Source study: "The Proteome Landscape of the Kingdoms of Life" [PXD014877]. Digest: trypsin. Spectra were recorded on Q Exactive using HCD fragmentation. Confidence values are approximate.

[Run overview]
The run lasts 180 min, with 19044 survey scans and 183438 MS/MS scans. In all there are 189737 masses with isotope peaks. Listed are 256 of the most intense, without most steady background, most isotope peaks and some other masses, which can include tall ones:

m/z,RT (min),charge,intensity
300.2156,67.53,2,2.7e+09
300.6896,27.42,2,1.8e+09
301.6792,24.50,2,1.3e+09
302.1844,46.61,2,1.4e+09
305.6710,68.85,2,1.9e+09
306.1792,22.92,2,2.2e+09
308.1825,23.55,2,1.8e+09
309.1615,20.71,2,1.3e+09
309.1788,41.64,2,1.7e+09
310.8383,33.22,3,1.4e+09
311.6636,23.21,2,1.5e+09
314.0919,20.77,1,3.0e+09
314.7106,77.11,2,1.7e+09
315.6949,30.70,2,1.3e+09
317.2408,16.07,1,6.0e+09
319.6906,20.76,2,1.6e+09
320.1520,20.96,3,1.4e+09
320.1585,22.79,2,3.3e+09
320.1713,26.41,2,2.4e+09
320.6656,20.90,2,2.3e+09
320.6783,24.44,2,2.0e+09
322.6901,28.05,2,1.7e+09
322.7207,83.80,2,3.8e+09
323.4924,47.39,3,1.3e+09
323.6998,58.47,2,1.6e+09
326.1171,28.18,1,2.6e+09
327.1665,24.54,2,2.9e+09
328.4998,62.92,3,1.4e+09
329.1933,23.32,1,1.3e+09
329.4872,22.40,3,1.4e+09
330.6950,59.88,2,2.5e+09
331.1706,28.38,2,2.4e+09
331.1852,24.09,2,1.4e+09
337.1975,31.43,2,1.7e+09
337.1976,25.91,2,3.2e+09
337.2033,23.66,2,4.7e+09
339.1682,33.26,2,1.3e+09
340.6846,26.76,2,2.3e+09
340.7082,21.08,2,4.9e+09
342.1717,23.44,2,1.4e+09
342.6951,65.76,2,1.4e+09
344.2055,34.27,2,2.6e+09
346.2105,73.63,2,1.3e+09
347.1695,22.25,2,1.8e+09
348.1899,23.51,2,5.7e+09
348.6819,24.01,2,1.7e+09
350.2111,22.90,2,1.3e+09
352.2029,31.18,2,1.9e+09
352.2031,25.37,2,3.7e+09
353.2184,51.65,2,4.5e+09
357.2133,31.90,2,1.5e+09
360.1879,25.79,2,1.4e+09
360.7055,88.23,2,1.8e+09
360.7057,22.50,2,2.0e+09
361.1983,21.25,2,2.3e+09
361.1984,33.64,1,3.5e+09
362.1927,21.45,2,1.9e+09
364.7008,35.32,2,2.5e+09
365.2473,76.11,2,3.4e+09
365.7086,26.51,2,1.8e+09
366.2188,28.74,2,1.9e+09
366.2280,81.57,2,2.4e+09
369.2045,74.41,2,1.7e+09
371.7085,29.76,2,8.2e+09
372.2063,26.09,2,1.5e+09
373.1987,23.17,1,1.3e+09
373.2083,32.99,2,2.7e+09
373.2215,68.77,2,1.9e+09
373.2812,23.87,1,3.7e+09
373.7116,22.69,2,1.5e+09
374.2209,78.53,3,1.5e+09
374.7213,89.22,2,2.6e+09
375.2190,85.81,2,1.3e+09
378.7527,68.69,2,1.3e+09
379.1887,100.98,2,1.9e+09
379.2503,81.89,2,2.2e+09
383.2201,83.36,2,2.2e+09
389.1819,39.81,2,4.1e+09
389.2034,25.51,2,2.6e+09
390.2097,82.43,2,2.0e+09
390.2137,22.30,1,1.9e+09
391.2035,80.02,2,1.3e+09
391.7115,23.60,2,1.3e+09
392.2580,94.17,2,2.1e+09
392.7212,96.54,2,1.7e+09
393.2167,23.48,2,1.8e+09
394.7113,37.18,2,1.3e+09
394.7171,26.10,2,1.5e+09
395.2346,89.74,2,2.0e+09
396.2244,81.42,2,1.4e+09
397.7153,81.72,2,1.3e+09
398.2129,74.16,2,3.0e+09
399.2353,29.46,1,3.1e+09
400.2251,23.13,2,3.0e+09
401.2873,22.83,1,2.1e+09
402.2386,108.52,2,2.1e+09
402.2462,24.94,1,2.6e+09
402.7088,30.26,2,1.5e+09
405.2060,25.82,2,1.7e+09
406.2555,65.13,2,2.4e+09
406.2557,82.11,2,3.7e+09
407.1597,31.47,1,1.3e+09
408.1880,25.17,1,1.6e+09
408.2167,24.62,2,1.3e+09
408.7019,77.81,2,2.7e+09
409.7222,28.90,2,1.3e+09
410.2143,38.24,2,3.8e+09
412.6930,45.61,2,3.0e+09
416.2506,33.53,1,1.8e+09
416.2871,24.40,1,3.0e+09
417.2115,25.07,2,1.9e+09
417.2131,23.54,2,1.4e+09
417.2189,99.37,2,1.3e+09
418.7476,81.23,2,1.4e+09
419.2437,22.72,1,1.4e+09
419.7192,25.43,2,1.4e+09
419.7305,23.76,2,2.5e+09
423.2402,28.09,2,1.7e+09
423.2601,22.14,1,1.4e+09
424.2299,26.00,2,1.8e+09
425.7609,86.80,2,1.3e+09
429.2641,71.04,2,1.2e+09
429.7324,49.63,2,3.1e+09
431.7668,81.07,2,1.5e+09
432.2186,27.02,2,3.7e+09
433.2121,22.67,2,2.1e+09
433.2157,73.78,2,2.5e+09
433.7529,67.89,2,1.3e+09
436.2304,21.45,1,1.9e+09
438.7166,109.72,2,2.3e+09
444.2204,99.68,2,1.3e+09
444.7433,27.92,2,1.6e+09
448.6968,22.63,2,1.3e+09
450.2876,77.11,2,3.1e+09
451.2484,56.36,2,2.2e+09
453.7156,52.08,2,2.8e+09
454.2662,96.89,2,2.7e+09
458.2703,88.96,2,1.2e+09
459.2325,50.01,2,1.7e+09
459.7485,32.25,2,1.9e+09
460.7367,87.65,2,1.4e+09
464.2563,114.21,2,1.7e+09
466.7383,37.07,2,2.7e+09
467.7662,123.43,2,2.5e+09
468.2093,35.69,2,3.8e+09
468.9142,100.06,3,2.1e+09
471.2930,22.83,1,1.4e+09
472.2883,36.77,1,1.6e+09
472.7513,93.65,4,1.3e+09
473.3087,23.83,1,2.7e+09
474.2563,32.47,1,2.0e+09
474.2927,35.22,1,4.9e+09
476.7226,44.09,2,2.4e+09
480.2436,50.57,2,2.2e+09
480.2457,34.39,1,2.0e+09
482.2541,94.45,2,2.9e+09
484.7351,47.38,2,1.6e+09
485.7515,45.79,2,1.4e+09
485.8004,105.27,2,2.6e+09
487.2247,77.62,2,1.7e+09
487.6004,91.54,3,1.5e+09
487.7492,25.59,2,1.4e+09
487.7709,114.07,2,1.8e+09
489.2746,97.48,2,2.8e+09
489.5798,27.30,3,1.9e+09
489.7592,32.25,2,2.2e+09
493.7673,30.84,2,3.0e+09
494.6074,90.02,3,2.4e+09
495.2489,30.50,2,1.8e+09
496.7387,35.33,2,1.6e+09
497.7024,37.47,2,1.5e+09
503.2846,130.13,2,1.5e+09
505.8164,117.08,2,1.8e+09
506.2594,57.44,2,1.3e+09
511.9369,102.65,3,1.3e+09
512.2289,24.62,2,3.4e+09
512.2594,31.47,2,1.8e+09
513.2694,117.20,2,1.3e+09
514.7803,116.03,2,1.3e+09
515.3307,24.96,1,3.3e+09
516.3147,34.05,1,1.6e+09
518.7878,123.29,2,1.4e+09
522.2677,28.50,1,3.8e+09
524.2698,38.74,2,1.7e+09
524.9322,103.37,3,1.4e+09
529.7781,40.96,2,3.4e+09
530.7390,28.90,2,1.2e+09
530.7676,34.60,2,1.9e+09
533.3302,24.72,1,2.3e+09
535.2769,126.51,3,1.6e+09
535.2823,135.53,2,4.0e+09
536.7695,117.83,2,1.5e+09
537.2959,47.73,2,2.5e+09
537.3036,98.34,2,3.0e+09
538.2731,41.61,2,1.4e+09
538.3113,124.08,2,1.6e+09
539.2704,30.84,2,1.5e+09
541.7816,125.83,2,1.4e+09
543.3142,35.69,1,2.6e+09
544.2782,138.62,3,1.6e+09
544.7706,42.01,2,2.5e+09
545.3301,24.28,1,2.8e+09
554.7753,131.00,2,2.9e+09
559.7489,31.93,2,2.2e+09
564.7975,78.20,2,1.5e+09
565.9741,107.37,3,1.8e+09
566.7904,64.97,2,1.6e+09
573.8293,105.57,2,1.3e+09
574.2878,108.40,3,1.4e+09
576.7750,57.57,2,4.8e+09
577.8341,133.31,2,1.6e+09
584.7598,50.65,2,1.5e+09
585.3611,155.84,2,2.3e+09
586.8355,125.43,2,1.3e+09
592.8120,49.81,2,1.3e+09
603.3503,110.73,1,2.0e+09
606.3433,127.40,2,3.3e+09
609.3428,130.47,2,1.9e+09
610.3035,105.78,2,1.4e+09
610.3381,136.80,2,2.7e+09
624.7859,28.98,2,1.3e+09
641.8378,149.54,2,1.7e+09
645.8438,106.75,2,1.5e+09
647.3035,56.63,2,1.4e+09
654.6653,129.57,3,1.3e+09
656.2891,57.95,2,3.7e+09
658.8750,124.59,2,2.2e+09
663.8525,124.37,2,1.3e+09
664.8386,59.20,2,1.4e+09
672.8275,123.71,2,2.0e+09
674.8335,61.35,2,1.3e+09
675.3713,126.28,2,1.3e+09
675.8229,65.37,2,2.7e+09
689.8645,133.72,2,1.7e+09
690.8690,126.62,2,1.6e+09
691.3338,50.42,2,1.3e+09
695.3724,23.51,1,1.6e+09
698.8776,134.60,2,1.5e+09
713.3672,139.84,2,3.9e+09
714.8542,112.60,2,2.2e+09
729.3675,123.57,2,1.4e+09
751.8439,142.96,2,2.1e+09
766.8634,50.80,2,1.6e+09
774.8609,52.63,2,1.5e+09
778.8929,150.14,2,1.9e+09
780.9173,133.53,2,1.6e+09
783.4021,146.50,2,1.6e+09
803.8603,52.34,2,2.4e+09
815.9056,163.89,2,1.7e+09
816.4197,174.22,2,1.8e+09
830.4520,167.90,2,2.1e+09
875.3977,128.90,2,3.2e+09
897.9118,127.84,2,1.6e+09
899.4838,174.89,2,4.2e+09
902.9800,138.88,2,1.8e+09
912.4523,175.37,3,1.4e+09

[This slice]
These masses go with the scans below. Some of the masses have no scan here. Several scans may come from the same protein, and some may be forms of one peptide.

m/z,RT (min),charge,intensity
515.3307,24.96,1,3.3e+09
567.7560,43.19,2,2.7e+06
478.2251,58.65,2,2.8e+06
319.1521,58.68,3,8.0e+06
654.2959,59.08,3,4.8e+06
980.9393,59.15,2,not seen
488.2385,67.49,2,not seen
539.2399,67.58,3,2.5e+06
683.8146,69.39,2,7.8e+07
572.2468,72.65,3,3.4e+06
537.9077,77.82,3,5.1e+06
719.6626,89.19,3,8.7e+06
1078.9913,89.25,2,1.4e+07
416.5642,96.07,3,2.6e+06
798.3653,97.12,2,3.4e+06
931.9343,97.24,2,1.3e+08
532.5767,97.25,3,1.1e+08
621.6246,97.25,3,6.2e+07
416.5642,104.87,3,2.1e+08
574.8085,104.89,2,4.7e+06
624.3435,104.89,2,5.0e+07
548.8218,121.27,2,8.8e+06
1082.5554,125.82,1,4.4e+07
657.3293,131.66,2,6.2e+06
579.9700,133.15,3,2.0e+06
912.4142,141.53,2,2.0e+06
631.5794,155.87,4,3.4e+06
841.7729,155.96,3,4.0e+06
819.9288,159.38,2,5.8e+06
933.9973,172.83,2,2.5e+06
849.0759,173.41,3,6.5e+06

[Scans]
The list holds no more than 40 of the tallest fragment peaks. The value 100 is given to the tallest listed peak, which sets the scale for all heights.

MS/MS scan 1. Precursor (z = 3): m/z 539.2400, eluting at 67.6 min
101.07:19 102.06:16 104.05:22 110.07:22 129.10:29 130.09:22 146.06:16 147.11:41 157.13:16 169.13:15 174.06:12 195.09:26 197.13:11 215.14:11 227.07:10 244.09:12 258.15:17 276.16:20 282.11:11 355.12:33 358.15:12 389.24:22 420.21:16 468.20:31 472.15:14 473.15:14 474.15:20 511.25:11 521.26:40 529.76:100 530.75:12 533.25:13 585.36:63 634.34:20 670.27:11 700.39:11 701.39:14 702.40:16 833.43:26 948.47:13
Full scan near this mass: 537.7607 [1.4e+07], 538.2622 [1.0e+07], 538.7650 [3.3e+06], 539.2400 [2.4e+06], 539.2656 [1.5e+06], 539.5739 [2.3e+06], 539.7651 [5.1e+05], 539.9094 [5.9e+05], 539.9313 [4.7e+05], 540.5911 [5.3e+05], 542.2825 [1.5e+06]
Interpreted peaks: imm(E) 102.06, imm(M) 104.05, imm(H) 110.07, y1-H2O 129.10, y1-NH3 130.09, y1 147.11, b2 195.09, y2-H2O 258.15, y2 276.16, b3 358.15, y4 420.21, y5 521.26, y6 634.34
Rank 1: GHYGTW(+3.99)EM(+15.99)ITGSEK
Reliability: good, 85%
Protein: Family with sequence similarity 129 member A (FAM129A, A0A8V0YCB0)

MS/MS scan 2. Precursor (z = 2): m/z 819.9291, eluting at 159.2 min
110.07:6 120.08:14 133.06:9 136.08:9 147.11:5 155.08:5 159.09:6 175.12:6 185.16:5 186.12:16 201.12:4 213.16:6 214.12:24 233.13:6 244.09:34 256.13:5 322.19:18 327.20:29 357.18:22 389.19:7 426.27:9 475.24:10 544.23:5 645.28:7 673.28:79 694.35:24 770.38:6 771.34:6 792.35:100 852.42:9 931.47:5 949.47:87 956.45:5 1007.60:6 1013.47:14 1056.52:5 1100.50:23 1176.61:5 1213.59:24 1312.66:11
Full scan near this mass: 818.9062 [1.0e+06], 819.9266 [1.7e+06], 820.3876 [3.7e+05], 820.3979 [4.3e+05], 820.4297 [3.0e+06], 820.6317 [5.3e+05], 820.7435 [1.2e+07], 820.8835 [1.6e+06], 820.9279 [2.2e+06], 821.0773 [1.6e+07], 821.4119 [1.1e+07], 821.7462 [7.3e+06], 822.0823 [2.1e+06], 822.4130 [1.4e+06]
Interpreted peaks: imm(F) 120.08, imm(Y) 136.08, y1 175.12, a2 186.12, b2 214.12, internal-GGE 244.09, y2 322.19, b3 327.20, b4 426.27, y6 770.38, y8 956.45, y9 1013.47, y10 1100.50, y11 1213.59, y12 1312.66
Rank 1: NVLVLSGGEGYIDFR
Reliability: firm, 99%
Protein: C-Jun-amino-terminal kinase-interacting protein 3 (MAPK8IP3, Q9UPT6, Homo sapiens)

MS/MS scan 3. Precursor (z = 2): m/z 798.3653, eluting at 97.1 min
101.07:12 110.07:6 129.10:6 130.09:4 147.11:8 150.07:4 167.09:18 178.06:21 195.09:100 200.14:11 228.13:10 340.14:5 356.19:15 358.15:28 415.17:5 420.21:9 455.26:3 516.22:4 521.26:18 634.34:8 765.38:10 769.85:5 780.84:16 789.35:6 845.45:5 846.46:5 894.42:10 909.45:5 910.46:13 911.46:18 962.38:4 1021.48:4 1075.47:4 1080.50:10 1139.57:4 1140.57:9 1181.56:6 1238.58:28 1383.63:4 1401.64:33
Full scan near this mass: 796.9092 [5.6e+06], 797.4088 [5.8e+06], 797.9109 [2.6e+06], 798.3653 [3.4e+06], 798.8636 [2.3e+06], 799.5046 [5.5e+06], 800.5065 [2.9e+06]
Compared with scan 1, this peptide measures about 19.98 Da lighter. Recurring here: that scan's b2, b3, y1, y4, y5 and y6.
Interpreted peaks: imm(H) 110.07, y1-H2O 129.10, y1-NH3 130.09, y1 147.11, a2 167.09, b2 195.09, b3-H2O 340.14, b3 358.15, b4 415.17, y4 420.21, b5 516.22, y5 521.26, y6 634.34, y7 765.38, y13 2+ 769.85, precursor-H2O 2+ 789.35, y8 894.42, b8 962.38, b9 1075.47, y9 1080.50, y10 1181.56, y11 1238.58, y12-H2O 1383.63, y12 1401.64
Rank 1: GHYGTWEMITGSEK
Reliability: firm, 99%
Protein: Family with sequence similarity 129 member A (FAM129A, A0A8V0YCB0)

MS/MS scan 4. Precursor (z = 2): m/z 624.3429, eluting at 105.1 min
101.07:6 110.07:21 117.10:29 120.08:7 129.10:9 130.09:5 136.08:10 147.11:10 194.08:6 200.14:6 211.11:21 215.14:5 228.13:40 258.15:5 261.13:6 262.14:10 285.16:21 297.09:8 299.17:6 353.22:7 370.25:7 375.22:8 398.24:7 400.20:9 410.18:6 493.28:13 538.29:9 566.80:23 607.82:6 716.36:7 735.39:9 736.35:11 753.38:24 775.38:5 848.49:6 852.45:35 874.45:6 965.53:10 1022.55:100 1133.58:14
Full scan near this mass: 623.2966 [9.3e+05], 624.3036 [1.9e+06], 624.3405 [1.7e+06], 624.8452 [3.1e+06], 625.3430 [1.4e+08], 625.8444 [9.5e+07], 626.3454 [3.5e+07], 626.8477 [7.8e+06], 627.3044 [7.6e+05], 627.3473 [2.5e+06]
Interpreted peaks: imm(Q) 101.07, imm(H) 110.07, imm(F) 120.08, y1-H2O 129.10, y1-NH3 130.09, imm(Y) 136.08, y1 147.11, y2-NH3 258.15, b3 400.20, y8 2+ 493.28, b6 775.38, y7 848.49, b7 874.45
Rank 1: VYHIDFVVQK
Reliability: firm, 99%
Protein: Family with sequence similarity 129 member A (FAM129A, A0A8V0YCB0)

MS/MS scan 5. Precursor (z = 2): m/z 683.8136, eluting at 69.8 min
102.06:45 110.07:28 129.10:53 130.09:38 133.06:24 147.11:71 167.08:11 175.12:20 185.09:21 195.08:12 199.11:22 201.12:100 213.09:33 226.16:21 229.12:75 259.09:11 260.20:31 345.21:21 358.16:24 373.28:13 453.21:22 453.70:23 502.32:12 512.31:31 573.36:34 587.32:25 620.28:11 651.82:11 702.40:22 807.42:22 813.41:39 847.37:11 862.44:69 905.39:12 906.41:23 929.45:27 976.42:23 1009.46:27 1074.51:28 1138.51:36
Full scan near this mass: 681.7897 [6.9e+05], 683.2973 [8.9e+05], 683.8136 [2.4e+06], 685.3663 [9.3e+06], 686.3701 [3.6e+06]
Interpreted peaks: imm(E) 102.06, y1-H2O 129.10, y1-NH3 130.09, y1 147.11, a2 201.12, b2 229.12, internal-EE 259.09, y2 260.20, b3 358.16, y3 373.28, y4 502.32, y5 573.36, precursor-CH4SO 2+ 651.82, y6 702.40, y7 862.44, y8 1009.46, y9-CH4SO 1074.51, y9 1138.51
Rank 1: VEEM(+15.99)C(+57.02)EAEIIK
Reliability: firm, 99%
Protein: Family with sequence similarity 129 member A (FAM129A, A0A8V0YCB0)

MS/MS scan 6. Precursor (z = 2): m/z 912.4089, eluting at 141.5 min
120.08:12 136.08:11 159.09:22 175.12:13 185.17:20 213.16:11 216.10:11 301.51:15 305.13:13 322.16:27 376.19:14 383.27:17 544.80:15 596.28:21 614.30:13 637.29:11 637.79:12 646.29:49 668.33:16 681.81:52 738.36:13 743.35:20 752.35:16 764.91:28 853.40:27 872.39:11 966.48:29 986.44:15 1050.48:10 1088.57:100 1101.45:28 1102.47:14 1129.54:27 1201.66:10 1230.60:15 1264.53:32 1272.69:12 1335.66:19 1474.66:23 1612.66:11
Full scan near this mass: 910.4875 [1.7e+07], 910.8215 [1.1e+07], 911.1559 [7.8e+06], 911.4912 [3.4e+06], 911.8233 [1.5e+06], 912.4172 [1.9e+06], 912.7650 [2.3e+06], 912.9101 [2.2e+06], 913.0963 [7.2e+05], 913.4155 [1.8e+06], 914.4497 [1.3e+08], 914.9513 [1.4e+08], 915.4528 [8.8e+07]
Interpreted peaks: imm(Y) 136.08, imm(W) 159.09, y1 175.12, a2 322.16, y5 752.35, y6 853.40, y7 966.48, y8 1129.54, y11 1474.66
Rank 1: WYDETYLTYNNWR
Reliability: firm, 99%
Protein: Lymphocyte antigen 75 (LY75, A0A8V0ZHS7)

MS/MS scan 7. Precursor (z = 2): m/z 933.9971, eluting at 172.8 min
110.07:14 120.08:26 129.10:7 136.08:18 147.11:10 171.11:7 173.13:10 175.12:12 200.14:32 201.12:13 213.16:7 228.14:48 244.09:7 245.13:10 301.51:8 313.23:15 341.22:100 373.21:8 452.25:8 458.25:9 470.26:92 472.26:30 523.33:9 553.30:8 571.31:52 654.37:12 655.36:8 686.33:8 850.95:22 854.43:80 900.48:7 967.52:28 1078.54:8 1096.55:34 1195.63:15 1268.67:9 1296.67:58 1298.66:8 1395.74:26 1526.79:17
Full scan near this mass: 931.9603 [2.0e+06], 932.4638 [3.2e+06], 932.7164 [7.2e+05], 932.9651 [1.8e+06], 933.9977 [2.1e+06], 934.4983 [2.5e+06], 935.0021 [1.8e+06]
Interpreted peaks: y1-H2O 129.10, y1 147.11, internal-VT-CO 173.13, a2 200.14, internal-VT 201.12, b2 228.14, internal-LM 245.13, a3 313.23, b3 341.22, y3 373.21, y4-H2O 452.25, y4 470.26, b4 472.26, y5-H2O 553.30, y5 571.31, b6-H2O 654.37, b6-NH3 655.36, y6 686.33, y8 854.43, b8 900.48, y9 967.52, y10-H2O 1078.54, y10 1096.55, y11 1195.63, b12 1296.67, y13 1395.74, y14 1526.79
Rank 1: NLLMVTVELPADTPPEK
Reliability: firm, 99%
Protein: Family with sequence similarity 129 member A (FAM129A, A0A8V0YCB0)

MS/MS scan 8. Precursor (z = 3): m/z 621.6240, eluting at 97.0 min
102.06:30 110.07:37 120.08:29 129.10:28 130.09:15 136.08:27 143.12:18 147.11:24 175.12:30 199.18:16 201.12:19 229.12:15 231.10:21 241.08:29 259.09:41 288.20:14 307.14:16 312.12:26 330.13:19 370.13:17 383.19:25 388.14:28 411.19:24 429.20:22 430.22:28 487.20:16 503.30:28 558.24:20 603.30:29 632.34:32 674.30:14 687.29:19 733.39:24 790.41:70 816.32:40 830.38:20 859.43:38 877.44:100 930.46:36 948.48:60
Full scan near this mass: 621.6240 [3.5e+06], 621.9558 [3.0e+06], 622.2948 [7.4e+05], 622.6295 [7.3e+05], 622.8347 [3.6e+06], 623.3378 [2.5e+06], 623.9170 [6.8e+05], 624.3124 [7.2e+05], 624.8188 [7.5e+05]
Interpreted peaks: a1 102.06, y1 175.12, internal-VE-CO 201.12, internal-VE 229.12, a2 231.10, b2-H2O 241.08, b2 259.09, y2 288.20, b3-H2O 312.12, b3 330.13, internal-EEE-H2O 370.13, internal-EEE 388.14, b4-H2O 411.19, b4 429.20, y8-H2O 2+ 430.22, internal-VEEE 487.20, y4 503.30, b5 558.24, y5 632.34, b6 687.29, y6 733.39, y7 790.41, b7 816.32, y8-H2O 859.43, y8 877.44, y9-H2O 930.46, y9 948.48
Rank 1: EEAVEEEVASGTENTLR
Reliability: firm, 99%
Protein: Family with sequence similarity 129 member A (FAM129A, A0A8V0YCB0)

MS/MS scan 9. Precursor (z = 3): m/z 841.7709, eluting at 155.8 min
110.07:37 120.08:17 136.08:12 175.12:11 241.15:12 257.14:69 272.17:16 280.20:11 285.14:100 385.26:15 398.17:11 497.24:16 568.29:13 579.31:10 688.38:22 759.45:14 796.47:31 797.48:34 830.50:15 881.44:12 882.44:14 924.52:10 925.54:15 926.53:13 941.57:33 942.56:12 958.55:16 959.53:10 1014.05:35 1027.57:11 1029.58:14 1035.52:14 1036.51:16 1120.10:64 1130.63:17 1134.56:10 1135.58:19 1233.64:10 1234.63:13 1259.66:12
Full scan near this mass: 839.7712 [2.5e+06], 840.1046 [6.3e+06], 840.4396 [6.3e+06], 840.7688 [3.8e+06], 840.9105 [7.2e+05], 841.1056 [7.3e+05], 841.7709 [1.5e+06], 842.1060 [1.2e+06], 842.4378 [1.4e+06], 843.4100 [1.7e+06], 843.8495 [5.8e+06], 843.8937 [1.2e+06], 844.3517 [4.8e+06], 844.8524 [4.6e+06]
Interpreted peaks: imm(H) 110.07, imm(F) 120.08, y1 175.12, a2 257.14, y2 272.17, b2 285.14, y3 385.26, internal-PDPVGL 579.31, y6 759.45, y7 830.50, y8 958.55, y18 2+ 1014.05, y9 1029.58, y20 2+ 1120.10, y10 1130.63
Rank 1: HFPDPVGLSEK(+57.02)ETAQAFVQLPR
Reliability: tentative, 60%
Other contenders: HFPDPVGLSE(+57.02)KETAQAFVQLPR - speculative, 5%
Protein: Family with sequence similarity 129 member A (FAM129A, A0A8V0YCB0), if the peptide is right

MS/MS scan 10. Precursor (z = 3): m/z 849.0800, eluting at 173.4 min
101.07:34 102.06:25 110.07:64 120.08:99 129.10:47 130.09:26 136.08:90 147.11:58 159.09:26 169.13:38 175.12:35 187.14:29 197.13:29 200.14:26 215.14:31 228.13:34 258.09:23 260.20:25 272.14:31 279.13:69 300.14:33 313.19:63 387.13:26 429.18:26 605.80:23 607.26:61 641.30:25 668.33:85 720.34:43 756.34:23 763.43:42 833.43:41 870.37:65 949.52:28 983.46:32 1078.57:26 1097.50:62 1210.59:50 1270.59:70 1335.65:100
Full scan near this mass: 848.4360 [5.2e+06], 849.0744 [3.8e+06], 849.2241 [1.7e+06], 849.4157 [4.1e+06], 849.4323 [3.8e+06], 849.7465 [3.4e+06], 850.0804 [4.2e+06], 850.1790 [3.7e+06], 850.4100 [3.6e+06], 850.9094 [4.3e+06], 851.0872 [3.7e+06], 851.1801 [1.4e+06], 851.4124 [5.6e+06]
Interpreted peaks: imm(E) 102.06, imm(H) 110.07, imm(F) 120.08, y1-H2O 129.10, y1-NH3 130.09, y1 147.11, internal-LT-CO 187.14, internal-LT-H2O 197.13, internal-NL-CO 200.14, internal-LT 215.14, internal-NL 228.13, y2 260.20, internal-PC(+57.02)E 387.13, b10 2+ 605.80, b5 641.30, y12 2+ 668.33, b6 756.34, y7 763.43, b7 870.37, y9 949.52, b8 983.46, y10 1078.57, b9 1097.50, b10 1210.59, y12 1335.65
Rank 1: HNLFEDNLNLPC(+57.02)ESVSSLTDLK
Reliability: firm, 99%
Protein: Family with sequence similarity 129 member A (FAM129A, A0A8V0YCB0)

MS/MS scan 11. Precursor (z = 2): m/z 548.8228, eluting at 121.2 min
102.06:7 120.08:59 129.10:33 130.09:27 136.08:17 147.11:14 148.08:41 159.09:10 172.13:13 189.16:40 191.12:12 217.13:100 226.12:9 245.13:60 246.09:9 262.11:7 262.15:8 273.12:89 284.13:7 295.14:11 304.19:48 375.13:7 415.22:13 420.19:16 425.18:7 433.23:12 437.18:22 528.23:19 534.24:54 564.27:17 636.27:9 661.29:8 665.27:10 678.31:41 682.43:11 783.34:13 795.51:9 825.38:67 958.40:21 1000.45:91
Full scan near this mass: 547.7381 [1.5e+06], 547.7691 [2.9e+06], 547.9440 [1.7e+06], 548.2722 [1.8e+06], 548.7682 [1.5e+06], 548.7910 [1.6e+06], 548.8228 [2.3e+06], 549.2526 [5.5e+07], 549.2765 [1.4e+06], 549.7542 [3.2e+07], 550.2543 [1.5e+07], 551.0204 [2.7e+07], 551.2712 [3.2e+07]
Interpreted peaks: y1-H2O 129.10, y1-NH3 130.09, y1 147.11, b3-H2O 284.13, b4 415.22, y6 682.43, y7 795.51
Rank 1: DSVLSLVHVK
Reliability: tentative, 55%
Protein: C-Jun-amino-terminal kinase-interacting protein 3 (MAPK8IP3, Q9UPT6, Homo sapiens), if the peptide is right

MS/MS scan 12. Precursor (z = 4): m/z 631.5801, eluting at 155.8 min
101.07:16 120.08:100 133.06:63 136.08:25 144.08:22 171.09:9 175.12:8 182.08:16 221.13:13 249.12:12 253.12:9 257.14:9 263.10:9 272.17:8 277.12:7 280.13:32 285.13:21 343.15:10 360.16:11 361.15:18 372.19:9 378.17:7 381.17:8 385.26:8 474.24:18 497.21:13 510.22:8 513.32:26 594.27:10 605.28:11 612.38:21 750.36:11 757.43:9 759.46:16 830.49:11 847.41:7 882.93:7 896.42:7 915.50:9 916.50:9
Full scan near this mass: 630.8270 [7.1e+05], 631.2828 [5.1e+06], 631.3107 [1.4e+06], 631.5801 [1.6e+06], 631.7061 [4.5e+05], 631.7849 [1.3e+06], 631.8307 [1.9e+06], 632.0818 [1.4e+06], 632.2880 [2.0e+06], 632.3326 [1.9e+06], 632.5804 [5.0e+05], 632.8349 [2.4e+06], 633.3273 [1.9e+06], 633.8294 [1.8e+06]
Interpreted peaks: imm(Q) 101.07, imm(F) 120.08, y1 175.12, a2 257.14, y2 272.17, b2 285.13, internal-FPD 360.16, y3 385.26, b4 497.21, y4 513.32, b5 594.27, y5 612.38, b7 750.36, y6 759.46, y7 830.49, b15 2+ 847.41, b16 2+ 882.93
Rank 1: HFPDPVGLSEK(+57.02)ETAQAFVQLPR
Reliability: tentative, 60%
Other contenders: HFPDPVGLSE(+57.02)KETAQAFVQLPR - speculative, 5%; HFPDPVGLSEKE(+57.02)TAQAFVQLPR - speculative, 5%
Protein: Family with sequence similarity 129 member A (FAM129A, A0A8V0YCB0), if the peptide is right

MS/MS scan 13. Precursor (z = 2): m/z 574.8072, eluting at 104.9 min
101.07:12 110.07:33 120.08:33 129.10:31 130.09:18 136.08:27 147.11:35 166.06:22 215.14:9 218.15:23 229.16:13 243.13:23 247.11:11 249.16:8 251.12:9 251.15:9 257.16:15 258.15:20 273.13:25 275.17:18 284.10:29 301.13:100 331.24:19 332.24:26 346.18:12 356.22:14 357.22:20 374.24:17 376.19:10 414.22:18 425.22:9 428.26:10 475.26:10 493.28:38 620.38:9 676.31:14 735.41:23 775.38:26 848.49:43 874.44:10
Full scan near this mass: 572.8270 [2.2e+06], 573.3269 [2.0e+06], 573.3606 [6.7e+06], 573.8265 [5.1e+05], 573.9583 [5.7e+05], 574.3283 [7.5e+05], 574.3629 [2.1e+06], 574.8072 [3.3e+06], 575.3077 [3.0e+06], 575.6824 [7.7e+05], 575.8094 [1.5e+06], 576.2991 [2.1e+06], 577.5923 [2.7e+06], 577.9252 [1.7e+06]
Against scan 4, the neutral mass is about 99.07 Da lighter. The two peak together, so the shorter may have broken off the longer in the ion source. Shared peaks include scan 4's y1, y7 and y8 2+. Shifted by that mass: that scan's b3 to 301.13 (b2 here), b6 to 676.31 (b5 here), b7 to 775.38 (b6 here).
Interpreted peaks: imm(Q) 101.07, imm(H) 110.07, imm(F) 120.08, y1-H2O 129.10, y1-NH3 130.09, imm(Y) 136.08, y1 147.11, internal-HI 251.15, y2-H2O 257.16, y2-NH3 258.15, a2 273.13, y2 275.17, b2 301.13, y3 374.24, internal-IDF 376.19, b3 414.22, internal-IDFV 475.26, y8 2+ 493.28, y5 620.38, b5 676.31, y6 735.41, b6 775.38, y7 848.49, b7 874.44
Rank 1: YHIDFVVQK
Reliability: firm, 99%
Protein: Family with sequence similarity 129 member A (FAM129A, A0A8V0YCB0)

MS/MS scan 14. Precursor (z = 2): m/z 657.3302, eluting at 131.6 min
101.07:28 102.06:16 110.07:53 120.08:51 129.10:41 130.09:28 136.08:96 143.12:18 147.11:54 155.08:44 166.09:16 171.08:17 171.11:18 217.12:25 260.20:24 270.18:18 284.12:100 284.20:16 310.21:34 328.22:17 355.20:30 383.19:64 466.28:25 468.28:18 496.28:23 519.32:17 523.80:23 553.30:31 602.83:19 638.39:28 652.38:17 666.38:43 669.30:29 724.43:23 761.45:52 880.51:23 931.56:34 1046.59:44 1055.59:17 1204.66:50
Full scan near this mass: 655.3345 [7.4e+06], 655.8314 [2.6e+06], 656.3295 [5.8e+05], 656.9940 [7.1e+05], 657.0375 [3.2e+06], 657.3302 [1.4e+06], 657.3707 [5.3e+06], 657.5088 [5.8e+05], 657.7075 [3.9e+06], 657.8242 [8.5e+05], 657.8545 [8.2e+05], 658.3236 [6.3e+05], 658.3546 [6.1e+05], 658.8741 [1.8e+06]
Interpreted peaks: none made
Rank 1: no peptide assigned

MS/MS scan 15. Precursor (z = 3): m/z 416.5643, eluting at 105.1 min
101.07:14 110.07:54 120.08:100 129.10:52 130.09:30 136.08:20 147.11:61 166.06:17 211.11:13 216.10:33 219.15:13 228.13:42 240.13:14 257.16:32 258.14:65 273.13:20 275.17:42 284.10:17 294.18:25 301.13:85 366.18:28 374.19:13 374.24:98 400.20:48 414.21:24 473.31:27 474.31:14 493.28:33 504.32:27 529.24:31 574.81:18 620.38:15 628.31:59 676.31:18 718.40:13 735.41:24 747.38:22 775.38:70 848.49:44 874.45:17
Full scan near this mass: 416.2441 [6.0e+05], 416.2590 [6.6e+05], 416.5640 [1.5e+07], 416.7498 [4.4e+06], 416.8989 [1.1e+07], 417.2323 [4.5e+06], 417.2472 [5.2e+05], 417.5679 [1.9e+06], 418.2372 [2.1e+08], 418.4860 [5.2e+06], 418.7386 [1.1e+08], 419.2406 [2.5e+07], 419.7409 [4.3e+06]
The same neutral mass as scan 4, in a different charge state and at about the same time. Shared peaks include scan 4's b3, b6, b7, y1, y7 and y8 2+.
Interpreted peaks: imm(Q) 101.07, imm(H) 110.07, imm(F) 120.08, y1-H2O 129.10, y1-NH3 130.09, imm(Y) 136.08, y1 147.11, internal-VQ 228.13, y2-H2O 257.16, y2-NH3 258.14, internal-YH-CO 273.13, y2 275.17, internal-YH 301.13, internal-HID 366.18, y3 374.24, b3 400.20, internal-YHI 414.21, y4 473.31, y8 2+ 493.28, internal-YHID 529.24, y9 2+ 574.81, y5 620.38, b5 628.31, y6 735.41, a6 747.38, b6 775.38, y7 848.49, b7 874.45
Rank 1: VYHIDFVVQK
Reliability: firm, 99%
Protein: Family with sequence similarity 129 member A (FAM129A, A0A8V0YCB0)

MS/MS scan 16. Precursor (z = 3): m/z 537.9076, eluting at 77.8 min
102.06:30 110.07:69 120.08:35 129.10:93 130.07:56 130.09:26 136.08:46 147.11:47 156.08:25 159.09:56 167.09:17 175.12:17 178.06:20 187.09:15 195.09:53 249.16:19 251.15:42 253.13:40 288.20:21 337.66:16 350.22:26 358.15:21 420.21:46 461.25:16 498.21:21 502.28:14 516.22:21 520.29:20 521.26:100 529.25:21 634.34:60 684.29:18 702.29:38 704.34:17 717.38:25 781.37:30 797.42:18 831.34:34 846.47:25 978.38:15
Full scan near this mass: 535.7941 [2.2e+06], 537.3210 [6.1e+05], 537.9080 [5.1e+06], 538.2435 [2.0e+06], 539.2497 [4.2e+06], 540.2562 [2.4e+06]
Compared with scan 1, this peptide measures about 4.00 Da lighter. Recurring here: scan 1's b2, b3, y1, y4, y5 and y6.
Interpreted peaks: imm(E) 102.06, imm(H) 110.07, y1-H2O 129.10, y1-NH3 130.09, imm(Y) 136.08, y1 147.11, imm(W) 159.09, a2 167.09, b2 195.09, b3 358.15, y4 420.21, b5-H2O 498.21, b5 516.22, y5 521.26, y6 634.34, b6-H2O 684.29, b6 702.29, y7-CH4SO 717.38, y7 781.37, b7 831.34, b8 978.38
Rank 1: GHYGTWEM(+15.99)ITGSEK
Reliability: firm, 99%
Protein: Family with sequence similarity 129 member A (FAM129A, A0A8V0YCB0)

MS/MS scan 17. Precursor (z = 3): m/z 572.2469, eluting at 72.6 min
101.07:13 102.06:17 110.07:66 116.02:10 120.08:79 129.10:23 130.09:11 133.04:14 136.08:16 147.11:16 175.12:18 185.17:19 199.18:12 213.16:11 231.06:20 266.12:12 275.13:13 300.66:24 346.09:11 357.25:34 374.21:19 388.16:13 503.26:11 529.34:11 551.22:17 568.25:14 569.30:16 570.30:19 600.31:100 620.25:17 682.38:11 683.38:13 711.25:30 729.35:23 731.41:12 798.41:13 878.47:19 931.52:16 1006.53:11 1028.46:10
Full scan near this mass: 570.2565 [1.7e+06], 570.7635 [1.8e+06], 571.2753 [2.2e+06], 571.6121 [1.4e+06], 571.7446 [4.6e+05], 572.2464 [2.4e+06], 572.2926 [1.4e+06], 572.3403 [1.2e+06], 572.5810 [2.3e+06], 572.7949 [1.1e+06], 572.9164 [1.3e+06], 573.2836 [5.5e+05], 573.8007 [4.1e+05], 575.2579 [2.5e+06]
Interpreted peaks: imm(Q) 101.07, imm(E) 102.06, imm(H) 110.07, imm(F) 120.08, imm(C(cam)) 133.04, imm(Y) 136.08, y1 175.12, y5 2+ 300.66, y3 374.21, b3 388.16, y4 503.26, b4 551.22, y5 600.31, b5 711.25, y6 729.35
Rank 1: HSYYC(+57.02)FQEPEAQR
Reliability: firm, 99%
Protein: Family with sequence similarity 129 member A (FAM129A, A0A8V0YCB0)

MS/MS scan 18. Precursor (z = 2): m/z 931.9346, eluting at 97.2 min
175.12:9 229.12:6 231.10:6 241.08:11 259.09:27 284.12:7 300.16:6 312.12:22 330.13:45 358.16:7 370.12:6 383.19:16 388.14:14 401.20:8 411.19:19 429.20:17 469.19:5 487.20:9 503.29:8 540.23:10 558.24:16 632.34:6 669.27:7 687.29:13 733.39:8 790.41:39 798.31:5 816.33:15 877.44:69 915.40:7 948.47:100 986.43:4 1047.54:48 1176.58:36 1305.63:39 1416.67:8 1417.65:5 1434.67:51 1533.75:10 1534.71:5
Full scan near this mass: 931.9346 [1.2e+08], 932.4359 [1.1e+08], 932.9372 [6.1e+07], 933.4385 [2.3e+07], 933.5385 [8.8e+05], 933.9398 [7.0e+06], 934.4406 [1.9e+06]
The same neutral mass as scan 8, at another charge and at about the same time. Recurring here: scan 8's b7, y1, y4, y5, y6, y7, y8 and y9.
Interpreted peaks: y1 175.12, internal-VE 229.12, a2 231.10, b2-H2O 241.08, b2 259.09, internal-EAV 300.16, b3-H2O 312.12, b3 330.13, internal-VEE 358.16, internal-EEE-H2O 370.12, internal-EEE 388.14, a4 401.20, b4-H2O 411.19, b4 429.20, internal-VEEE 487.20, y4 503.29, b5-H2O 540.23, b5 558.24, y5 632.34, b6-H2O 669.27, b6 687.29, y6 733.39, y7 790.41, b7-H2O 798.31, b7 816.33, y8 877.44, b8 915.40, y9 948.47, b9 986.43, y10 1047.54, y11 1176.58, y12 1305.63, y13-H2O 1416.67, y13-NH3 1417.65, y13 1434.67, y14 1533.75
Rank 1: EEAVEEEVASGTENTLR
Reliability: firm, 99%
Protein: Family with sequence similarity 129 member A (FAM129A, A0A8V0YCB0)

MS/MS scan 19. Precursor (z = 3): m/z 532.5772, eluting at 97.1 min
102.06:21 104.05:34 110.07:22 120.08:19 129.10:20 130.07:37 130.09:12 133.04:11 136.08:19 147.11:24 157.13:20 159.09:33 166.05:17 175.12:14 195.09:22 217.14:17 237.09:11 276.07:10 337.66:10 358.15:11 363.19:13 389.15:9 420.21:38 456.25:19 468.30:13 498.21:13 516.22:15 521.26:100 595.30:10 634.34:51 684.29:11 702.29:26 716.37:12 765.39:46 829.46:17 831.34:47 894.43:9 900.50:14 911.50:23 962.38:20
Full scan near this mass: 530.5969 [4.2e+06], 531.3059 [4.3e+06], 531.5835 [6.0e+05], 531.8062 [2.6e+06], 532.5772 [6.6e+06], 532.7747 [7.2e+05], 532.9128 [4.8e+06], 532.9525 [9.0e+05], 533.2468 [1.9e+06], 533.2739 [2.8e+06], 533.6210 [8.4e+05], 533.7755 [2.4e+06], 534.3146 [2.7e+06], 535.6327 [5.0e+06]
The same neutral mass as scan 3, in a different charge state and at about the same time. Shared peaks include that scan's b5, b8, y1, y4, y5, y6, y7 and y8.
Interpreted peaks: imm(E) 102.06, imm(M) 104.05, imm(H) 110.07, y1-H2O 129.10, y2-NH3 2+ 130.07, y1-NH3 130.09, imm(Y) 136.08, y1 147.11, imm(W) 159.09, b2 195.09, b3 358.15, y3 363.19, y4 420.21, b5-H2O 498.21, b5 516.22, y5 521.26, y6 634.34, b6-H2O 684.29, b6 702.29, y7 765.39, b7 831.34, y8 894.43, b8 962.38
Rank 1: GHYGTWEMITGSEK
Reliability: firm, 99%
Protein: Family with sequence similarity 129 member A (FAM129A, A0A8V0YCB0)

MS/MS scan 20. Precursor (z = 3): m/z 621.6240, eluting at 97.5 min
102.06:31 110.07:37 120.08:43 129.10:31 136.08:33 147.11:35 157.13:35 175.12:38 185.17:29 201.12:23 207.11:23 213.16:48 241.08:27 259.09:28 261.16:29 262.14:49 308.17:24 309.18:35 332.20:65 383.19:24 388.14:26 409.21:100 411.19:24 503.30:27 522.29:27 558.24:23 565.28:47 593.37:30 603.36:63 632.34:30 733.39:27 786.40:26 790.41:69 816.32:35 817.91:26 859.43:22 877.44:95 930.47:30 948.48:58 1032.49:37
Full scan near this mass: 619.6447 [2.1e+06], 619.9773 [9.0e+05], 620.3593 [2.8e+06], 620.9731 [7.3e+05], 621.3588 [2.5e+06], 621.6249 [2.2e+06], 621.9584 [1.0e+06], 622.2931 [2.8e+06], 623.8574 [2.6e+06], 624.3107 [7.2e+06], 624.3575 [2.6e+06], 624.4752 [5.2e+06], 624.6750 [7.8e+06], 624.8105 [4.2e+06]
The same precursor as scan 8. Recurring here: that scan's b7, y1, y4, y5, y6, y7, y8 and y9.
Interpreted peaks: a1 102.06, y1 175.12, b2-H2O 241.08, b2 259.09, internal-EEE 388.14, b4-H2O 411.19, y4 503.30, b5 558.24, y5 632.34, y6 733.39, y7 790.41, b7 816.32, y8-H2O 859.43, y8 877.44, y9-H2O 930.47, y9 948.48
Rank 1: EEAVEEEVASGTENTLR
Reliability: firm, 99%
Protein: Family with sequence similarity 129 member A (FAM129A, A0A8V0YCB0)

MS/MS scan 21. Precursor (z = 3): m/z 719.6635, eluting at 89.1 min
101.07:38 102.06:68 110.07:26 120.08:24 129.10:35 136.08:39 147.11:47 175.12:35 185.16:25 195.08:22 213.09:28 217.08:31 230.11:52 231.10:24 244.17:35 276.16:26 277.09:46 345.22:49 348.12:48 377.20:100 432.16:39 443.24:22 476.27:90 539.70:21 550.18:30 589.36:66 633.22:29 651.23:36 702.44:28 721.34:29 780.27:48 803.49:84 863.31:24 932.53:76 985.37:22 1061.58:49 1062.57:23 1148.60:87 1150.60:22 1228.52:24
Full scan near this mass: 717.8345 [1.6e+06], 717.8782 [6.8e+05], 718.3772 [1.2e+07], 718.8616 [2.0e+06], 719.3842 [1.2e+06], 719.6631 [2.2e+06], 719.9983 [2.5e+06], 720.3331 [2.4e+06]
Interpreted peaks: imm(Q) 101.07, imm(E) 102.06, y1-H2O 129.10, y1 147.11, b2-CH4SO 213.09, internal-DT 217.08, internal-TQ 230.11, internal-TE 231.10, y2 276.16, b2 277.09, b3 348.12, y3 377.20, y4 476.27, b5 550.18, y5 589.36, b6-H2O 633.22, b6 651.23, y6 702.44, b7 780.27, y7 803.49, b8-H2O 863.31, y8 932.53, y9 1061.58, y10 1148.60
Rank 1: M(+15.99)EASDTETQSEETLIVTEK
Reliability: firm, 99%
Protein: Family with sequence similarity 129 member A (FAM129A, A0A8V0YCB0)

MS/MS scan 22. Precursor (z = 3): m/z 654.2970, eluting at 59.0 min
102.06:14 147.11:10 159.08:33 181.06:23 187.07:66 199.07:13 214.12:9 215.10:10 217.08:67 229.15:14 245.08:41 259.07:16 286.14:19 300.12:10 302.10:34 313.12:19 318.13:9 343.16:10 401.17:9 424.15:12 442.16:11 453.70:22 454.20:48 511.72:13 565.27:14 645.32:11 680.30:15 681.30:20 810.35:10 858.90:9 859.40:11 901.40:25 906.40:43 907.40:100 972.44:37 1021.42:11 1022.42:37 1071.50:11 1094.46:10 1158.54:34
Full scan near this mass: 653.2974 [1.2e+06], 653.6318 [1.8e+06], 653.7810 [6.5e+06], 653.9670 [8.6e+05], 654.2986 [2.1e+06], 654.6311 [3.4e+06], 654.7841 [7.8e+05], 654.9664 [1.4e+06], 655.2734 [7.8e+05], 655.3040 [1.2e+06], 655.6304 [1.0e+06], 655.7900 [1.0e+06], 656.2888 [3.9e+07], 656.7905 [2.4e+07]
Interpreted peaks: imm(E) 102.06, y1 147.11, a2 217.08, b2 245.08, internal-STE-H2O 300.12, b3 302.10, internal-STE 318.13, b5-H2O 442.16, y17 2+ 858.90, y17 2+ iso1 859.40, y8 901.40, y9 972.44, y10 1071.50, y11 1158.54
Rank 1: DQ(+0.98)GASTEISVASQDEHTGK
Reliability: good, 90%
Protein: Family with sequence similarity 129 member A (FAM129A, A0A8V0YCB0)

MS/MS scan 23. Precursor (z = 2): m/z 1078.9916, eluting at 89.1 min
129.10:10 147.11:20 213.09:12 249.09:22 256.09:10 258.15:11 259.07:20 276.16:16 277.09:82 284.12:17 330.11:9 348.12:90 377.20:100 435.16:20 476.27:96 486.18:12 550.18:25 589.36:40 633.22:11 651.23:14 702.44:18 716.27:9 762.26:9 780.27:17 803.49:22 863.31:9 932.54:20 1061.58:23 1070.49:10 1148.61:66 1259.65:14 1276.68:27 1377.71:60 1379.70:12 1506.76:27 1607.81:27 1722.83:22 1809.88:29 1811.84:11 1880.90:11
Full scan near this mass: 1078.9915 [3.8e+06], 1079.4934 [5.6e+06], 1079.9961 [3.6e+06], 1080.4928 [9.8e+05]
Same neutral mass as scan 21, at another charge and at about the same time. Recurring here: that scan's y3, y4, y5, y6, y7, y8, y9 and y10.
Interpreted peaks: y1-H2O 129.10, y1 147.11, b2-CH4SO 213.09, a2 249.09, y2-H2O 258.15, b2-H2O 259.07, y2 276.16, b2 277.09, b3-CH4SO 284.12, b3-H2O 330.11, b3 348.12, y3 377.20, b4 435.16, y4 476.27, b5-CH4SO 486.18, b5 550.18, y5 589.36, b6-H2O 633.22, b6 651.23, y6 702.44, b7-CH4SO 716.27, b7-H2O 762.26, b7 780.27, y7 803.49, b8-H2O 863.31, y8 932.54, y9 1061.58, precursor-NH3 2+ 1070.49, y10 1148.61, y11-NH3 1259.65, y11 1276.68, y12 1377.71, y13 1506.76, y14 1607.81, y15 1722.83, y16 1809.88, y17 1880.90
Rank 1: M(+15.99)EASDTETQSEETLIVTEK
Reliability: firm, 99%
Protein: Family with sequence similarity 129 member A (FAM129A, A0A8V0YCB0)

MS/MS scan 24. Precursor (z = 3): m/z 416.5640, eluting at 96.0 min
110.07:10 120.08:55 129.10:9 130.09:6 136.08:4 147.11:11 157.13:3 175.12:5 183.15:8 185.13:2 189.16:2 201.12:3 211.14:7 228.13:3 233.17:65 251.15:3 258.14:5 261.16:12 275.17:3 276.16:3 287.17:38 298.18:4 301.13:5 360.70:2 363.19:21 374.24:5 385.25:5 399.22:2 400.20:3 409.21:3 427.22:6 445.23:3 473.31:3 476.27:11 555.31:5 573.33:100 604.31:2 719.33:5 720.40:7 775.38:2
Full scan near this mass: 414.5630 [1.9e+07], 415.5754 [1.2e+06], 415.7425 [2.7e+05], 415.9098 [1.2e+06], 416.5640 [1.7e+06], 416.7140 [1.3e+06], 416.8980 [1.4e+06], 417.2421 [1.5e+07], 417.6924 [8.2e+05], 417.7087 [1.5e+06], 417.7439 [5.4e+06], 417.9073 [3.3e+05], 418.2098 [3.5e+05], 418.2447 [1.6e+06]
The same precursor as scan 15, but 9 min earlier. Shared peaks include scan 15's b3, b6, y1, y2, y3 and y4.
Interpreted peaks: imm(H) 110.07, imm(F) 120.08, y1-H2O 129.10, y1-NH3 130.09, imm(Y) 136.08, y1 147.11, y2-NH3 258.14, y2 275.17, y3 374.24, b3 400.20, y4 473.31, b6 775.38
Rank 1: VYHIDFVVQK
Reliability: firm, 99%
Protein: Family with sequence similarity 129 member A (FAM129A, A0A8V0YCB0)

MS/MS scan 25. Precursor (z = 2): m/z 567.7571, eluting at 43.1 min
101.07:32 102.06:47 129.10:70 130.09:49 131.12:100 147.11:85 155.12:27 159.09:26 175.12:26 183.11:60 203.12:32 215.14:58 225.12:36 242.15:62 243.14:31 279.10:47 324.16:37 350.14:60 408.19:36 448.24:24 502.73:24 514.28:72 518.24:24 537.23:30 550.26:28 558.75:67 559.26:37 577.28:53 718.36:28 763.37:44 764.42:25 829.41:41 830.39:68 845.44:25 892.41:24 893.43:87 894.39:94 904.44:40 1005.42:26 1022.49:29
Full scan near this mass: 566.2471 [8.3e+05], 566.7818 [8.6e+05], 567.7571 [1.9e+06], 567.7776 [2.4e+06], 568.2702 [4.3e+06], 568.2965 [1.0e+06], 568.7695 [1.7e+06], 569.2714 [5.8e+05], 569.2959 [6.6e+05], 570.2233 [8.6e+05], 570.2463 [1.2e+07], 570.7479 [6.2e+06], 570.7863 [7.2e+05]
Interpreted peaks: a1 101.07, imm(E) 102.06, y1-H2O 129.10, y1-NH3 130.09, y1 147.11, imm(W) 159.09, y4 448.24, precursor-H2O 2+ 558.75, y5 577.28, y6 763.37, y7 892.41
Rank 1: QNEWEETAK
Reliability: firm, 99%
Protein: Krev interaction trapped protein 1 (RCJMB04_28g5, Q5ZIB7)

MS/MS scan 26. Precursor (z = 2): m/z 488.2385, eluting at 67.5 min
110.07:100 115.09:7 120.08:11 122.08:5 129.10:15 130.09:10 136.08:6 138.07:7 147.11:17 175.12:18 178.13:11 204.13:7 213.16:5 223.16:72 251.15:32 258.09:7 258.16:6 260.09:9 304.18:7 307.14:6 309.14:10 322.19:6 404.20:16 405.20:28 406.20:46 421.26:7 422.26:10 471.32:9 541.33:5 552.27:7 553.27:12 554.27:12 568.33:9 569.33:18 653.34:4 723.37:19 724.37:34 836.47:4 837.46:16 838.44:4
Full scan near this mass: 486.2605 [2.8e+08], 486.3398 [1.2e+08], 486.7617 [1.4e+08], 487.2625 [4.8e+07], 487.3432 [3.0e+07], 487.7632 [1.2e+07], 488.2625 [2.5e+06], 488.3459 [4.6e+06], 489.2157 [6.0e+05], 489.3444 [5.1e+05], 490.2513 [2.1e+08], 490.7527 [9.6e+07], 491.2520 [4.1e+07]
Interpreted peaks: imm(H) 110.07, y1-H2O 129.10, y1-NH3 130.09, imm(Y) 136.08, y1 147.11, y2 204.13
Rank 1: HYGWLDGK
Reliability: fair, 65%
Protein: Lymphocyte antigen 75 (LY75, A0A8V0ZHS7), if the peptide is right

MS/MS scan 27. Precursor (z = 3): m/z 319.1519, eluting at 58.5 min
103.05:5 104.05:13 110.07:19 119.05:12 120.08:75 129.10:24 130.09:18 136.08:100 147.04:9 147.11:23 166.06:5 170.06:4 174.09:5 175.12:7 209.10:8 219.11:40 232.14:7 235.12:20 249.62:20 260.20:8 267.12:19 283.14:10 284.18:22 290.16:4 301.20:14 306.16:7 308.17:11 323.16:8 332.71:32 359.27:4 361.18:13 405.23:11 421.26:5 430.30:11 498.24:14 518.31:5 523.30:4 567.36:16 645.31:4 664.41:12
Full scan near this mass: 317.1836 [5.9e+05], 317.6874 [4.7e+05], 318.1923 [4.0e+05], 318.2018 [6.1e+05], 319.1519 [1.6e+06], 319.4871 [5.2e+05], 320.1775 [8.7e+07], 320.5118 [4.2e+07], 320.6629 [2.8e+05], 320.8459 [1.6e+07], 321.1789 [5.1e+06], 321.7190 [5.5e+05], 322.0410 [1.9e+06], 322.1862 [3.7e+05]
Interpreted peaks: imm(H) 110.07, imm(F) 120.08, imm(Y) 136.08, y1 175.12, y2 232.14, y4 2+ 249.62, a2 283.14, y5 2+ 323.16, y3 361.18, y4 498.24, y5 645.31
Rank 1: FYFHEGR
Reliability: firm, 99%
Protein: Lymphocyte antigen 75 (LY75, A0A8V0ZHS7)

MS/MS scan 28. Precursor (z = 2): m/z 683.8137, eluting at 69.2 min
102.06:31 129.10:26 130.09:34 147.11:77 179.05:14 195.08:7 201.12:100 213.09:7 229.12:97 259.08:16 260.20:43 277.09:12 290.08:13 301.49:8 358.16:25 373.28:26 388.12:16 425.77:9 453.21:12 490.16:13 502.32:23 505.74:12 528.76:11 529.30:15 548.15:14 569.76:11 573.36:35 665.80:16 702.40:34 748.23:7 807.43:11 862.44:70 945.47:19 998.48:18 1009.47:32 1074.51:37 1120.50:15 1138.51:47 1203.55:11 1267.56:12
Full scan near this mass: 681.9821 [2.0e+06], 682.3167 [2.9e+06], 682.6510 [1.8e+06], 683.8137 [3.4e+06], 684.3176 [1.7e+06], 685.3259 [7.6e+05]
The same precursor as scan 5. Shared peaks include scan 5's y2, y3, y4, y5, y6, y7, y8 and y9.
Interpreted peaks: imm(E) 102.06, y1-H2O 129.10, y1-NH3 130.09, y1 147.11, a2 201.12, b2 229.12, internal-EM(+15.99)-H2O 259.08, y2 260.20, internal-EM(+15.99) 277.09, internal-C(+57.02)E 290.08, b3 358.16, y3 373.28, internal-C(+57.02)EAE 490.16, y4 502.32, y9 2+ 569.76, y5 573.36, y6 702.40, y7 862.44, y8-CH4SO 945.47, y8 1009.47, y9-H2O 1120.50, y9 1138.51, y10-CH4SO 1203.55, y10 1267.56
Rank 1: VEEM(+15.99)C(+57.02)EAEIIK
Reliability: firm, 99%
Protein: Family with sequence similarity 129 member A (FAM129A, A0A8V0YCB0)

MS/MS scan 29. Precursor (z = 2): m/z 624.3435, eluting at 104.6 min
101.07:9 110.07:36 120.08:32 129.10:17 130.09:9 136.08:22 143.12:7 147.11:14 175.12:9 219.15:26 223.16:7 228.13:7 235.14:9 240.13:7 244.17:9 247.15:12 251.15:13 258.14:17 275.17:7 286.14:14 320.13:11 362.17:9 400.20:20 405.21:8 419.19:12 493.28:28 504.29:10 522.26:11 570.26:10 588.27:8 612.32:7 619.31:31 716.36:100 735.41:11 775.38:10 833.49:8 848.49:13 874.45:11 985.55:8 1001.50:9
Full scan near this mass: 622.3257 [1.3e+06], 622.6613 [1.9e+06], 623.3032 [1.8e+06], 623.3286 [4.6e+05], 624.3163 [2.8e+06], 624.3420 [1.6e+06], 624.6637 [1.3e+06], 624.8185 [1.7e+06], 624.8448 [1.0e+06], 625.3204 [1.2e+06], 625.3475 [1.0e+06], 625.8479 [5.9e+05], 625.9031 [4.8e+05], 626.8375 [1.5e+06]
The same precursor as scan 4. Shared peaks include that scan's b3, b6, b7, y1, y7 and y8 2+.
Interpreted peaks: imm(Q) 101.07, imm(H) 110.07, imm(F) 120.08, y1-H2O 129.10, y1-NH3 130.09, imm(Y) 136.08, y1 147.11, a2 235.14, y2-NH3 258.14, y2 275.17, internal-DFV 362.17, b3 400.20, y8 2+ 493.28, y6 735.41, b6 775.38, y7 848.49, b7 874.45, y8 985.55
Rank 1: VYHIDFVVQK
Reliability: firm, 99%
Protein: Family with sequence similarity 129 member A (FAM129A, A0A8V0YCB0)

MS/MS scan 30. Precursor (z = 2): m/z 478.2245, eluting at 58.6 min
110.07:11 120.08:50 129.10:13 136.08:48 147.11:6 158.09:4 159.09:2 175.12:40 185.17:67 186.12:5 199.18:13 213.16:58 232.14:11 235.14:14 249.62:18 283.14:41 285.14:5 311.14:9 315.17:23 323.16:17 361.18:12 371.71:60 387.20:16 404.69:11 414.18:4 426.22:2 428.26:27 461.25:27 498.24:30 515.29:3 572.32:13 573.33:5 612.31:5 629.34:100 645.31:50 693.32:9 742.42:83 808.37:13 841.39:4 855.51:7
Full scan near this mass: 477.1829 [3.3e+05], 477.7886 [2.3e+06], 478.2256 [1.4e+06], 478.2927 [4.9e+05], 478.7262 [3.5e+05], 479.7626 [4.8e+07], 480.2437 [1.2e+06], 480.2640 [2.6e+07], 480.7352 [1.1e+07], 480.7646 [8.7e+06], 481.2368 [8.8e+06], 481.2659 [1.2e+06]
Same neutral mass as scan 27, at another charge and at about the same time. The peaks in common include scan 27's y1, y2, y3, y4, y4 2+, y5 and y5 2+.
Interpreted peaks: imm(H) 110.07, imm(F) 120.08, imm(Y) 136.08, y1-NH3 158.09, y1 175.12, y2 232.14, y4 2+ 249.62, a2 283.14, b2 311.14, y5 2+ 323.16, y3 361.18, y6 2+ 404.69, internal-FHE 414.18, y4 498.24, y5 645.31, y6 808.37
Rank 1: FYFHEGR
Reliability: firm, 99%
Protein: Lymphocyte antigen 75 (LY75, A0A8V0ZHS7)

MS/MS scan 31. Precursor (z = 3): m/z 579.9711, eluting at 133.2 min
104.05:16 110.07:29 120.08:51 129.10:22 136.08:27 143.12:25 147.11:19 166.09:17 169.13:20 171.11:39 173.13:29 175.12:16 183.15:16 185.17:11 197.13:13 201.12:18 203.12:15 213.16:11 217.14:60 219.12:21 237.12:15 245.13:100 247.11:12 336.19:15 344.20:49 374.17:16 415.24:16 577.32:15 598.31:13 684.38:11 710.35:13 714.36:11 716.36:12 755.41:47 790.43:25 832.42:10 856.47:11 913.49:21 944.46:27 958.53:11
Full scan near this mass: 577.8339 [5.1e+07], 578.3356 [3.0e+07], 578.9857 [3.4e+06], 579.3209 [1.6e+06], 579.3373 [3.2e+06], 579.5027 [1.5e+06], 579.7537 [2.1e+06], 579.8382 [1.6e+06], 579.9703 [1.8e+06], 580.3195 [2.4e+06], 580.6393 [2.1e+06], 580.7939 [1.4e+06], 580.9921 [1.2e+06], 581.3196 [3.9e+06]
Interpreted peaks: imm(H) 110.07, imm(F) 120.08, imm(Y) 136.08, y1 175.12, y6 710.35, y8 944.46
Rank 1: PPLPEFIPHGDVTYR
Reliability: speculative, 20%
Other contenders: LVGAEDDSRIAPIPER - speculative, 20%; VIEARDADVGHNSVQK - speculative, 5%
Protein: Lymphocyte antigen 75 (LY75, A0A8V0ZHS7), if the peptide is right

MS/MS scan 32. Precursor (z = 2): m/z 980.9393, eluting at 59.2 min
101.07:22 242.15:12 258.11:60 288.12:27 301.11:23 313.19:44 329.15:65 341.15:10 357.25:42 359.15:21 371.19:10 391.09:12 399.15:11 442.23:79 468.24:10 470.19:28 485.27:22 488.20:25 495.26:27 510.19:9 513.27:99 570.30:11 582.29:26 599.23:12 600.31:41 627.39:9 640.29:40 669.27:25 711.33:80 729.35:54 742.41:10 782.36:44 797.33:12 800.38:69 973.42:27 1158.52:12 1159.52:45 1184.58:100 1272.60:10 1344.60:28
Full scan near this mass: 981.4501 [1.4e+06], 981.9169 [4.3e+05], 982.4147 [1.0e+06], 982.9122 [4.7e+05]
Interpreted peaks: imm(Q) 101.07, b3 301.11, y6-NH3 669.27, y7-H2O 797.33, y9 973.42, y11 1159.52, y12 1272.60
Rank 1: DQGASTEISVASQ(+0.98)DEHTGK
Reliability: speculative, 30%
Protein: Family with sequence similarity 129 member A (FAM129A, A0A8V0YCB0), if the peptide is right

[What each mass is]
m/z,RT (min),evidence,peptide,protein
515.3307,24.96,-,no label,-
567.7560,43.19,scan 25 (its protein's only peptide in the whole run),QNEWEETAK,Krev interaction trapped protein 1 (Q5ZIB7) (rests on one peptide)
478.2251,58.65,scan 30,FYFHEGR,LY75
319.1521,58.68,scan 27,FYFHEGR,LY75
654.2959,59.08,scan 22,DQ(+0.98)GASTEISVASQDEHTGK,FAM129A
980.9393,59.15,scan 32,DQGASTEISVASQ(+0.98)DEHTGK (only a guess),"FAM129A, if the peptide is right"
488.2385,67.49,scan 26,HYGWLDGK (uncertain),"LY75, if the peptide is right"
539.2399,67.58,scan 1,GHYGTW(+3.99)EM(+15.99)ITGSEK,FAM129A
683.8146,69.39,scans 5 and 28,VEEM(+15.99)C(+57.02)EAEIIK,FAM129A
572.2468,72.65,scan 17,HSYYC(+57.02)FQEPEAQR,FAM129A
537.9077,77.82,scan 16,GHYGTWEM(+15.99)ITGSEK,FAM129A
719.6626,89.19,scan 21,M(+15.99)EASDTETQSEETLIVTEK,FAM129A
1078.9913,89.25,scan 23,M(+15.99)EASDTETQSEETLIVTEK,FAM129A
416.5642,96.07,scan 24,VYHIDFVVQK,FAM129A
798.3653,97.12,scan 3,GHYGTWEMITGSEK,FAM129A
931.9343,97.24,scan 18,EEAVEEEVASGTENTLR,FAM129A
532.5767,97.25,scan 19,GHYGTWEMITGSEK,FAM129A
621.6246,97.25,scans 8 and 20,EEAVEEEVASGTENTLR,FAM129A
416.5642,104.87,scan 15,VYHIDFVVQK,FAM129A
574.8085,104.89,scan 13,YHIDFVVQK,FAM129A
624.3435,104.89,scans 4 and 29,VYHIDFVVQK,FAM129A
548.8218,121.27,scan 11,DSVLSLVHVK (uncertain),"MAPK8IP3, if the peptide is right"
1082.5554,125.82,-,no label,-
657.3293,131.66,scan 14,no label,-
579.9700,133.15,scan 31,PPLPEFIPHGDVTYR (only a guess),"LY75, if the peptide is right"
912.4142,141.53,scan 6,WYDETYLTYNNWR,LY75
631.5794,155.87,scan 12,HFPDPVGLSEK(+57.02)ETAQAFVQLPR (uncertain),"FAM129A, if the peptide is right"
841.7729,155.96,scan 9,HFPDPVGLSEK(+57.02)ETAQAFVQLPR (uncertain),"FAM129A, if the peptide is right"
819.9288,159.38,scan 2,NVLVLSGGEGYIDFR,MAPK8IP3
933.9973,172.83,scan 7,NLLMVTVELPADTPPEK,FAM129A
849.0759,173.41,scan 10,HNLFEDNLNLPC(+57.02)ESVSSLTDLK,FAM129A

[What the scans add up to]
- Scans 1, 3, 4, 5, 7, 8, 10, 13, 15, 16, 17, 18, 19, 20, 21, 22, 23, 24, 28 and 29: 10 peptides of Family with sequence similarity 129 member A (FAM129A, A0A8V0YCB0). These scans cover residues 220-232, 272-285, 476-485, 613-634, 653-671, 755-771, 857-875 and 904-931 of its 1160 residues. Scans 9, 12 and 32 may belong here too.
- Scans 6, 27 and 30: 2 peptides of Lymphocyte antigen 75 (LY75, A0A8V0ZHS7). These scans cover residues 767-773 and 1327-1339 of its 1732 residues. Scans 26 and 31 may belong here too.